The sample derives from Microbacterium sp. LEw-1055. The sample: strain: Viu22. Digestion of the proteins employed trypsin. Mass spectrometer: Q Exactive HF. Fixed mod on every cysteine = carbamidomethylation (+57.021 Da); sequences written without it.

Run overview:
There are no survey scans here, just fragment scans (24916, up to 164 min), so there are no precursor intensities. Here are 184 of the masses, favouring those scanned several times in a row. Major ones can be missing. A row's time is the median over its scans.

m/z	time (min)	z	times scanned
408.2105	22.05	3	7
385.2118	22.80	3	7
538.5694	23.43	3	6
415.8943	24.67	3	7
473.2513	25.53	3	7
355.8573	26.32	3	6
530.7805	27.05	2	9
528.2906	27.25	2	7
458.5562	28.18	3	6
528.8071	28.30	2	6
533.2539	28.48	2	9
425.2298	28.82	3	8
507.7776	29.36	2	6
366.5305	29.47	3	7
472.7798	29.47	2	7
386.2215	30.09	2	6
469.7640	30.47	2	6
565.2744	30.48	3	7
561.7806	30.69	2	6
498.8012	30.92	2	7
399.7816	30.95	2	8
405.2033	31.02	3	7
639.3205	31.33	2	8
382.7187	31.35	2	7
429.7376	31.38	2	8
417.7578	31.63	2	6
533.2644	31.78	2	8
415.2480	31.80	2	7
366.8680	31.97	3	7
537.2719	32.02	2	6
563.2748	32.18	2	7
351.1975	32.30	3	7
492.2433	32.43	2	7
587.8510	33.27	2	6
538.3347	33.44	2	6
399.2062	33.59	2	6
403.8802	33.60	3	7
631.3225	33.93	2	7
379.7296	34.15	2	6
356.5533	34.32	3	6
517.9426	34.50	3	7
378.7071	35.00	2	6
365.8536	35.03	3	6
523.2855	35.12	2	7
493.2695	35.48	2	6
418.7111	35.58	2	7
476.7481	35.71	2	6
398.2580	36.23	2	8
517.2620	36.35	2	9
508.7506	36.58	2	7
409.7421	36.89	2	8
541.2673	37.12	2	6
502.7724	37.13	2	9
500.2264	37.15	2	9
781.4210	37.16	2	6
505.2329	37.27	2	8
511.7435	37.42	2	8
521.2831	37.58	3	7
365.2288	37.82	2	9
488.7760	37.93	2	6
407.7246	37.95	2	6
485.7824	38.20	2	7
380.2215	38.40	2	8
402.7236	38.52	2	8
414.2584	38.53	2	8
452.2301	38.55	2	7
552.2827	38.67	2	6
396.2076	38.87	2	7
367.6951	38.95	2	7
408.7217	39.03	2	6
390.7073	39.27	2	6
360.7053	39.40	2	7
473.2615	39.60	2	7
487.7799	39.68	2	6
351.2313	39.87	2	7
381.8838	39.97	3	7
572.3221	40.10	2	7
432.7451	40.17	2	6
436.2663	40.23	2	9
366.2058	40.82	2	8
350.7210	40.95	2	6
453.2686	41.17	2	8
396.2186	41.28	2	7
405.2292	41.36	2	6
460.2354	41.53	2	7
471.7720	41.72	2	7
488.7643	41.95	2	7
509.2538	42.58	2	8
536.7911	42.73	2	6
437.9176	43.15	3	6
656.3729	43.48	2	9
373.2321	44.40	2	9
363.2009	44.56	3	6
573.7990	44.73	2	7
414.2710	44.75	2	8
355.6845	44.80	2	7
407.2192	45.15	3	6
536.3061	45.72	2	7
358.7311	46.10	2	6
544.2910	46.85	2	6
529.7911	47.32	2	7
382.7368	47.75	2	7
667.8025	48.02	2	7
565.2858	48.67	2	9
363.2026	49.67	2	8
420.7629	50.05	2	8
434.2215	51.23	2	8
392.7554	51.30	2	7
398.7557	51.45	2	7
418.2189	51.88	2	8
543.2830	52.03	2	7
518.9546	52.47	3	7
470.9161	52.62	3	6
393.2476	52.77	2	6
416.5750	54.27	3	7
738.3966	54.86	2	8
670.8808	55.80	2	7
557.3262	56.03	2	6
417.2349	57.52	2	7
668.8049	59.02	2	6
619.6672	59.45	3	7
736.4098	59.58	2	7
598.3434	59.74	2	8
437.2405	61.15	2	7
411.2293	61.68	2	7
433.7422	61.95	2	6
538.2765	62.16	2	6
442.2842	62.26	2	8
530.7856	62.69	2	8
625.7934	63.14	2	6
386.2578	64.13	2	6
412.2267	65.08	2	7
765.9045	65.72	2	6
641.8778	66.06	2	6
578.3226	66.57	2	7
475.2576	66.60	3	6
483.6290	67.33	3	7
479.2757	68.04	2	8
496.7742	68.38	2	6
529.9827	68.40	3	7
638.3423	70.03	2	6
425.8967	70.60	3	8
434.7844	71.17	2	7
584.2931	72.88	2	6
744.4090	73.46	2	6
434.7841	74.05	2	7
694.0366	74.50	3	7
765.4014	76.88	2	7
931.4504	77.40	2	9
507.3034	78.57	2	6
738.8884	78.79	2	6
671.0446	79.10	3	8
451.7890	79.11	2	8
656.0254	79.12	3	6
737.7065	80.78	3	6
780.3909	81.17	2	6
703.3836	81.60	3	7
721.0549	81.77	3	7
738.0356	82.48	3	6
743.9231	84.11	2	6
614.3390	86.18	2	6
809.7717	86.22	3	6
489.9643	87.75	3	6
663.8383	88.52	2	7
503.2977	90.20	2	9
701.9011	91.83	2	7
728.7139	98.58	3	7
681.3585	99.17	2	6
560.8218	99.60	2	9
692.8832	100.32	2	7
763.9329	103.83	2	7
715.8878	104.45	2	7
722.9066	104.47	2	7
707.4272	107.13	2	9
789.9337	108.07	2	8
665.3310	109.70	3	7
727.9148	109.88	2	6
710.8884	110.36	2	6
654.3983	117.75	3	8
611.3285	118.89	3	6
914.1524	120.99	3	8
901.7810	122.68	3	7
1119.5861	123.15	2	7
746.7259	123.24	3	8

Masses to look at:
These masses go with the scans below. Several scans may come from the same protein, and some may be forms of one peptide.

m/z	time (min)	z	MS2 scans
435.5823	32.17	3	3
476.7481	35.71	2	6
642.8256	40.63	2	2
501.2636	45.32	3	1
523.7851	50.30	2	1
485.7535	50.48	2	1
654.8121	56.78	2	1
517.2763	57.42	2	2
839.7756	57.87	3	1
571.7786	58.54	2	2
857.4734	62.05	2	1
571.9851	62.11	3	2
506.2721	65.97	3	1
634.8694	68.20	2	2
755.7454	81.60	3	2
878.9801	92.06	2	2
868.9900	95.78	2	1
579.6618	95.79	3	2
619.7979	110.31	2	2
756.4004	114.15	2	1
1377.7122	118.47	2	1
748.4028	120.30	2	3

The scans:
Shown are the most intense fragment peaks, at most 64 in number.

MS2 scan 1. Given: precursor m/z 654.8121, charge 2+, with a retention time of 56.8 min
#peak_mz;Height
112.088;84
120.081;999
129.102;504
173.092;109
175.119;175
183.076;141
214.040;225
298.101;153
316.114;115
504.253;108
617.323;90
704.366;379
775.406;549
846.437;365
Peak annotations: 112.088 is immonium R-NH3 | 120.081 is immonium F | 173.092 is a2 | 175.119 is y1 | 183.076 is b2-H2O | 298.101 is b3-H2O | 316.114 is b3 | 504.253 is y5 | 704.366 is y7 | 775.406 is y8 | 846.437 is y9
Call: EADFAASLSGGQR (0.99)

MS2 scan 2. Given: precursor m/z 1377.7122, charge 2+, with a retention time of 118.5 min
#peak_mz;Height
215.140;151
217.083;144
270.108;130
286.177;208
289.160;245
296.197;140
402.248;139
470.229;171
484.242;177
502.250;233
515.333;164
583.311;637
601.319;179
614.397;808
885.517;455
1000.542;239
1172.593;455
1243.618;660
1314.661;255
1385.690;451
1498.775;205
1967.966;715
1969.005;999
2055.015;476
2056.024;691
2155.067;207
Peak annotations: 215.140 is b2 | 217.083 is internal-SE | 286.177 is b3 | 289.160 is y2 | 402.248 is y3 | 484.242 is b5-H2O | 502.250 is b5 | 515.333 is y4 | 583.311 is b6-H2O | 601.319 is b6 | 614.397 is y5 | 885.517 is y8 | 1000.542 is y9 | 1172.593 is y11 | 1243.618 is y12 | 1314.661 is y13 | 1385.690 is y14 | 1498.775 is y15 | 1967.966 is y20 | 1969.005 is b21 | 2055.015 is y21 | 2056.024 is y21 iso1
Call: TLASEVVSPSGEVLAAAGDDVGDVLINR (0.99)

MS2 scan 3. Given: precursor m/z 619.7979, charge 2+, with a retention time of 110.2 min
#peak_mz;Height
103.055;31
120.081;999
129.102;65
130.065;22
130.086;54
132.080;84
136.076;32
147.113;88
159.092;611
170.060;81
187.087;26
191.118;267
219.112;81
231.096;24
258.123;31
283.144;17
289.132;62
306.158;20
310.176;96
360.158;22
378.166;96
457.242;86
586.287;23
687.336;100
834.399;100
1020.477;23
Peak annotations: 120.081 is immonium F | 129.102 is y1-H2O | 130.086 is y1-NH3 | 136.076 is immonium Y | 147.113 is y1 | 159.092 is immonium W | 191.118 is a2 | 219.112 is b2 | 231.096 is internal-TE | 258.123 is internal-AW | 310.176 is y2 | 378.166 is internal-FTE | 457.242 is y3 | 586.287 is y4 | 687.336 is y5 | 834.399 is y6 | 1020.477 is y7
Call: FAWFTEFYK (0.99)

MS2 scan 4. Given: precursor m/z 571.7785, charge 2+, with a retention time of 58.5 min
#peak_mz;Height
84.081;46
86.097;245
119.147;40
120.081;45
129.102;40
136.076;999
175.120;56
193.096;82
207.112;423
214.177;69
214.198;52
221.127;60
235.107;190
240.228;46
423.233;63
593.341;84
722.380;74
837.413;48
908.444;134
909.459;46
Peak annotations: 86.097 is immonium L/I | 120.081 is immonium F | 136.076 is immonium Y | 175.120 is y1 | 207.112 is a2 | 235.107 is b2 | 423.233 is y3 | 593.341 is y5 | 722.380 is y6 | 837.413 is y7 | 908.444 is y8
Call: YAADEGITFR (0.99)

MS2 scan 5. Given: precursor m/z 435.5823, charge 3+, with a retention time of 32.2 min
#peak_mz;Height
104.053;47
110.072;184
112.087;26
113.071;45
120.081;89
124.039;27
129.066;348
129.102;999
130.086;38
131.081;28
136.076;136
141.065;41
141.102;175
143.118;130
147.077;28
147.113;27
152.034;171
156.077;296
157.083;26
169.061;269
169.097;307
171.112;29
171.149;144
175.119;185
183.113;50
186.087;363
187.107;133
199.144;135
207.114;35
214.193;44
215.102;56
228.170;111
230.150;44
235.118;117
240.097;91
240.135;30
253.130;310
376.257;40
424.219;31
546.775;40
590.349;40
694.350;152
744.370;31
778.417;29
Peak annotations: none made
Call: no reliable match

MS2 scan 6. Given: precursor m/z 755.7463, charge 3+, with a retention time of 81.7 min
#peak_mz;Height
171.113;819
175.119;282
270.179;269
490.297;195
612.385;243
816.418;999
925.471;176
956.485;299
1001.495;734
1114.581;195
Peak annotations: 171.113 is b2 | 175.119 is y1 | 270.179 is b3 | 490.297 is y4 | 816.418 is y7 | 925.471 is b10 | 1001.495 is y9 | 1114.581 is y10
Call: AVVAAAQEQGLIINAPNDTTIR (0.90)

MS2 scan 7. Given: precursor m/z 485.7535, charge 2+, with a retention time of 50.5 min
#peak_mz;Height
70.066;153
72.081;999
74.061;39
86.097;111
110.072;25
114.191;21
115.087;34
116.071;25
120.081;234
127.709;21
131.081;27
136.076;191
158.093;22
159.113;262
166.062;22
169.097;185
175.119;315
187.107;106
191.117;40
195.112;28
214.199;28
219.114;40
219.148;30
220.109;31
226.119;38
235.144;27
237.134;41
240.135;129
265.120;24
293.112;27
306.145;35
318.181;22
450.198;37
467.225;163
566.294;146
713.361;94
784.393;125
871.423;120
Peak annotations: 72.081 is immonium V | 120.081 is immonium F | 136.076 is immonium Y | 158.093 is y1-NH3 | 159.113 is a2 | 169.097 is b2-H2O | 175.119 is y1 | 187.107 is b2 | 191.117 is internal-AF-CO | 219.114 is internal-AF | 240.135 is b3-H2O | 265.120 is internal-YE-CO | 293.112 is internal-YE | 306.145 is internal-SAF | 318.181 is internal-AFV | 450.198 is y3-NH3 | 467.225 is y3 | 566.294 is y4 | 713.361 is y5 | 784.393 is y6 | 871.423 is y7
Call: VSAFVYER (0.99)

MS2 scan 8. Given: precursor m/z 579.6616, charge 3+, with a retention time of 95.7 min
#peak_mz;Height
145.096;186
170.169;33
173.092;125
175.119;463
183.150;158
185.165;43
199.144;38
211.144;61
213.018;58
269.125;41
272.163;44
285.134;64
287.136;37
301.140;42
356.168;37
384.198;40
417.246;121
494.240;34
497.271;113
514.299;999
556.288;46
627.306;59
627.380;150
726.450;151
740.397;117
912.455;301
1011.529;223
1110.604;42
Peak annotations: 145.096 is a2 | 173.092 is b2 | 175.119 is y1 | 183.150 is internal-IP-CO | 199.144 is internal-VV | 211.144 is internal-IP | 272.163 is b3 | 285.134 is internal-FH | 287.136 is y2-NH3 | 417.246 is y3 | 497.271 is y4-NH3 | 514.299 is y4 | 556.288 is b5 | 627.380 is y5 | 726.450 is y6 | 740.397 is b7 | 912.455 is b9 | 1011.529 is b10 | 1110.604 is b11
Call: TAVFHALGDVVIPLER (0.99)

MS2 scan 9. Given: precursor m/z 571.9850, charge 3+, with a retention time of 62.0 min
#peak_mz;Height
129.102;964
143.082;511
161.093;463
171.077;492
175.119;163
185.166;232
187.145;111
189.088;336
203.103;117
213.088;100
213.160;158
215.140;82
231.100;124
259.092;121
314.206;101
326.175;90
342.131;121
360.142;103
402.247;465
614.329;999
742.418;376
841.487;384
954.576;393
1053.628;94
Peak annotations: 161.093 is a2 | 171.077 is b2-H2O | 175.119 is y1 | 185.166 is internal-LV-CO | 187.145 is internal-TL-CO | 189.088 is b2 | 203.103 is internal-TE-CO | 213.088 is internal-PD | 213.160 is internal-LV | 215.140 is internal-TL | 231.100 is internal-TE | 259.092 is internal-EE | 314.206 is internal-TLV | 342.131 is internal-TEE-H2O | 360.142 is internal-TEE | 402.247 is y4 | 614.329 is y6 | 742.418 is y7 | 841.487 is y8 | 954.576 is y9 | 1053.628 is y10
Call: STEETLVLVKPDGVAR (0.99)

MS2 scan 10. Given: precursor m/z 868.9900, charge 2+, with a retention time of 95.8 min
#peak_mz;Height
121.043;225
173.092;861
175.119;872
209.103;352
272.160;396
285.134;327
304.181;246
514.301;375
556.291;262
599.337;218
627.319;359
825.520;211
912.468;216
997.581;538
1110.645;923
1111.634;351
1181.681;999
The same neutral mass as scan 8, at another charge and at about the same time. Recurring here: scan 8's b2, b3, b5, b9, y1 and y4.
Peak annotations: 173.092 is b2 | 175.119 is y1 | 209.103 is internal-HA | 272.160 is b3 | 285.134 is internal-FH | 514.301 is y4 | 556.291 is b5 | 627.319 is b6 | 825.520 is y7 | 912.468 is b9 | 997.581 is y9 | 1110.645 is y10 | 1181.681 is y11
Call: TAVFHALGDVVIPLER (0.99)

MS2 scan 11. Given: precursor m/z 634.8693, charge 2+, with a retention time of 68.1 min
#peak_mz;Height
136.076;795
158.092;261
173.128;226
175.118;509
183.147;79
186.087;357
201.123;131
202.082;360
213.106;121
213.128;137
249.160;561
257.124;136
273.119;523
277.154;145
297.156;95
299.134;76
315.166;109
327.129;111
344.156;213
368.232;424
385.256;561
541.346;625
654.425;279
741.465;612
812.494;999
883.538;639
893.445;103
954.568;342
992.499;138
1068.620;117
Peak annotations: 158.092 is y1-NH3 | 173.128 is a2 | 175.118 is y1 | 186.087 is internal-NA | 201.123 is b2 | 202.082 is internal-SN | 257.124 is internal-NAA | 273.119 is internal-SNA | 297.156 is b3-H2O | 315.166 is b3 | 344.156 is internal-SNAA | 368.232 is y3-NH3 | 385.256 is y3 | 541.346 is y5 | 654.425 is y6 | 741.465 is y7 | 812.494 is y8 | 883.538 is y9 | 954.568 is y10 | 1068.620 is y11
Call: ISNAAASLGVPLR (0.99)

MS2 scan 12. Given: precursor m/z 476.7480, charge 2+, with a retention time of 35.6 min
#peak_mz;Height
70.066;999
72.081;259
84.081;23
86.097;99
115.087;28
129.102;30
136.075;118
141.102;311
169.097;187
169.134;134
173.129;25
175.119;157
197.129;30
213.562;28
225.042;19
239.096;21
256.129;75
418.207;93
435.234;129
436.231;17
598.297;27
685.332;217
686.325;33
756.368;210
Peak annotations: 70.066 is immonium P | 72.081 is immonium V | 136.075 is immonium Y | 141.102 is internal-PA-CO | 169.097 is internal-PA | 169.134 is a2 | 175.119 is y1 | 197.129 is b2 | 256.129 is internal-PAS | 418.207 is y3-NH3 | 435.234 is y3 | 598.297 is y4 | 685.332 is y5 | 756.368 is y6
Call: VPASYPYR (0.99)

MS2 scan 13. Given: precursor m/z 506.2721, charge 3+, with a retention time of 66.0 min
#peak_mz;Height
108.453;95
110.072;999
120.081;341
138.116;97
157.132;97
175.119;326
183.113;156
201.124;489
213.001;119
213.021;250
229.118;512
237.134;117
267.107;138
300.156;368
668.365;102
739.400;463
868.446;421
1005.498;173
Peak annotations: 110.072 is immonium H | 175.119 is y1 | 201.124 is a2 | 229.118 is b2 | 237.134 is internal-VH | 267.107 is internal-HE | 300.156 is internal-DLA | 668.365 is y5 | 739.400 is y6 | 868.446 is y7 | 1005.498 is y8
Call: LDLAVHEAGWHLR (0.98)

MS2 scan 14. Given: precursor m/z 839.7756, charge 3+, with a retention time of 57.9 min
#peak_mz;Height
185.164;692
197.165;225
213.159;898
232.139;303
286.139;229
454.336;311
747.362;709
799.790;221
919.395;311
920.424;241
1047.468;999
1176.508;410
Peak annotations: 185.164 is internal-VI-CO | 213.159 is internal-VI | 232.139 is y2 | 286.139 is internal-VEG | 454.336 is b4 | 747.362 is y7 | 1047.468 is y11 | 1176.508 is y12
Call: KVIITKDETTIVEGAGDSGQ(deam)IEGR (0.80)

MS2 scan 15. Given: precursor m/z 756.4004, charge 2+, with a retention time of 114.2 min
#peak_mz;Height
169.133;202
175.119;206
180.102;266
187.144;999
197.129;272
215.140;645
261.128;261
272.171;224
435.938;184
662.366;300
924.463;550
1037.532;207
Peak annotations: 175.119 is y1 | 187.144 is a2 | 197.129 is b2-H2O | 215.140 is b2 | 261.128 is internal-IM(ox) | 272.171 is y2 | 662.366 is y5 | 924.463 is y7 | 1037.532 is y8
Call: TLIM(ox)IFDIYNPR (0.99)

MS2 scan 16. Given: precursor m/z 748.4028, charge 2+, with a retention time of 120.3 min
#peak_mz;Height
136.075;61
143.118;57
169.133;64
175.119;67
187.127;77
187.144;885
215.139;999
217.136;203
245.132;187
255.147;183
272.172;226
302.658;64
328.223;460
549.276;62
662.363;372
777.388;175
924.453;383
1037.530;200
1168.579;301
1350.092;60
Compared with scan 15, the neutral mass is about 16.00 Da lighter. Recurring here: that scan's b2, y1, y2, y5, y7 and y8.
Peak annotations: 136.075 is immonium Y | 175.119 is y1 | 187.144 is a2 | 215.139 is b2 | 217.136 is internal-IM-CO | 245.132 is internal-IM | 255.147 is y2-NH3 | 272.172 is y2 | 328.223 is b3 | 549.276 is y4 | 662.363 is y5 | 777.388 is y6 | 924.453 is y7 | 1037.530 is y8 | 1168.579 is y9
Call: TLIMIFDIYNPR (0.99)

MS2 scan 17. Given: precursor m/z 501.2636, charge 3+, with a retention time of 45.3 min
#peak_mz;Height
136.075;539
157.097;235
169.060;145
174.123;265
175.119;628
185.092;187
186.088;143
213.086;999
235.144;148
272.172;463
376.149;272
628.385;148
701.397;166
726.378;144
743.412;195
Peak annotations: 136.075 is immonium Y | 157.097 is b2 | 175.119 is y1 | 185.092 is internal-PD-CO | 186.088 is internal-GQ | 213.086 is internal-PD | 272.172 is y2 | 376.149 is internal-PDY | 628.385 is y5 | 726.378 is y6-NH3 | 743.412 is y6
Call: VGQPDYVDVTRPR (0.90)

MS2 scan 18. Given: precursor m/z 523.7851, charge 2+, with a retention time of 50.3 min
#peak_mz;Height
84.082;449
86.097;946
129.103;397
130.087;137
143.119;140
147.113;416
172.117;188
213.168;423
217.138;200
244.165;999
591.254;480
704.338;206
Peak annotations: 84.082 is immonium K-NH3 | 86.097 is immonium L/I | 129.103 is y1-H2O | 130.087 is y1-NH3 | 147.113 is y1 | 244.165 is y2 | 591.254 is b5 | 704.338 is b6
Call: RFGDDLVPK (0.99)

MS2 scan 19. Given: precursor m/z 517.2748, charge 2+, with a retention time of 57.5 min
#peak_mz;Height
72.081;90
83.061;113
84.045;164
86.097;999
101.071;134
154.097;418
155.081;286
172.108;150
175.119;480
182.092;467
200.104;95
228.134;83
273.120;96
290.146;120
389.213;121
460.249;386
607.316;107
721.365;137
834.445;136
Peak annotations: 72.081 is immonium V | 84.045 is immonium Q-NH3 | 86.097 is immonium L/I | 101.071 is a1 | 172.108 is a2 | 175.119 is y1 | 182.092 is b2-H2O | 200.104 is b2 | 228.134 is internal-LN | 273.120 is y2-NH3 | 290.146 is y2 | 389.213 is y3 | 460.249 is y4 | 607.316 is y5 | 721.365 is y6 | 834.445 is y7
Call: QALNFAVDR (0.99)

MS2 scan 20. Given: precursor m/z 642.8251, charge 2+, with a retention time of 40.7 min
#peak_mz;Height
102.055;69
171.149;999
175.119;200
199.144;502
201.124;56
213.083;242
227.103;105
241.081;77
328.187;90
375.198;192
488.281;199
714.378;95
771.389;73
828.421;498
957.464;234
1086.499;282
Peak annotations: 102.055 is immonium E | 171.149 is a2 | 175.119 is y1 | 199.144 is b2 | 227.103 is internal-PE | 328.187 is b3 | 375.198 is y3 | 488.281 is y4 | 714.378 is y6 | 828.421 is y8 | 957.464 is y9 | 1086.499 is y10
Call: VVEEGGPELAER (0.99)

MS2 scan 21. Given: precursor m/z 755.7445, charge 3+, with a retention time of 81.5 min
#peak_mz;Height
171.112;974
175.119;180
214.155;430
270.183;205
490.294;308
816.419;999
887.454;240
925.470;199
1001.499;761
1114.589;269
The same precursor as scan 6 and at about the same time. Recurring here: scan 6's b2, b3, b10, y1, y4, y7, y9 and y10.
Peak annotations: 171.112 is b2 | 175.119 is y1 | 270.183 is b3 | 490.294 is y4 | 816.419 is y7 | 887.454 is y8 | 925.470 is b10 | 1001.499 is y9 | 1114.589 is y10
Call: AVVAAAQEQGLIINAPNDTTIR (0.90)

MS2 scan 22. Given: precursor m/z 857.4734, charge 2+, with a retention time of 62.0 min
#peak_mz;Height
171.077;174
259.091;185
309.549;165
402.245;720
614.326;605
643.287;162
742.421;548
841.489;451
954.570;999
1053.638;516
Same neutral mass as scan 9, at another charge and at about the same time. The peaks in common include scan 9's y4, y6, y7, y8, y9 and y10.
Peak annotations: 171.077 is b2-H2O | 259.091 is internal-EE | 402.245 is y4 | 614.326 is y6 | 643.287 is b6-H2O | 742.421 is y7 | 841.489 is y8 | 954.570 is y9 | 1053.638 is y10
Call: STEETLVLVKPDGVAR (0.90)

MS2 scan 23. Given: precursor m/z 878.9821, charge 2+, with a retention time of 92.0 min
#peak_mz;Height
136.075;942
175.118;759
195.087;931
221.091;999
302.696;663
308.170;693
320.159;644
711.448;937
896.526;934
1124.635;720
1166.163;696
Peak annotations: 136.075 is immonium Y | 175.118 is y1 | 221.091 is b2 | 320.159 is b3 | 711.448 is y7 | 896.526 is y9 | 1124.635 is y11
Call: GYVIAELDGQPAGVIVR (0.90)

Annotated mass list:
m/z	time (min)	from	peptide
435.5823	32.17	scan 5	not assigned
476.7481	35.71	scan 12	VPASYPYR
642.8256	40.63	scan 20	VVEEGGPELAER
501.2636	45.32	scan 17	VGQPDYVDVTRPR
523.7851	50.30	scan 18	RFGDDLVPK
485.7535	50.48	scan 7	VSAFVYER
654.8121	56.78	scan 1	EADFAASLSGGQR
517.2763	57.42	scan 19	QALNFAVDR
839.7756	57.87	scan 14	KVIITKDETTIVEGAGDSGQ(deam)IEGR (uncertain)
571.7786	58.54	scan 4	YAADEGITFR
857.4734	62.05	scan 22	STEETLVLVKPDGVAR
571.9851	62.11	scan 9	STEETLVLVKPDGVAR
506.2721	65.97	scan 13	LDLAVHEAGWHLR
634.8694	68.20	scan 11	ISNAAASLGVPLR
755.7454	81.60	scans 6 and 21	AVVAAAQEQGLIINAPNDTTIR
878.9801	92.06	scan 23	GYVIAELDGQPAGVIVR
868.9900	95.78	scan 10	TAVFHALGDVVIPLER
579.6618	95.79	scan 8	TAVFHALGDVVIPLER
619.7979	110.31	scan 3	FAWFTEFYK
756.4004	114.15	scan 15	TLIM(ox)IFDIYNPR
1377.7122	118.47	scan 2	TLASEVVSPSGEVLAAAGDDVGDVLINR
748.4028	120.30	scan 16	TLIMIFDIYNPR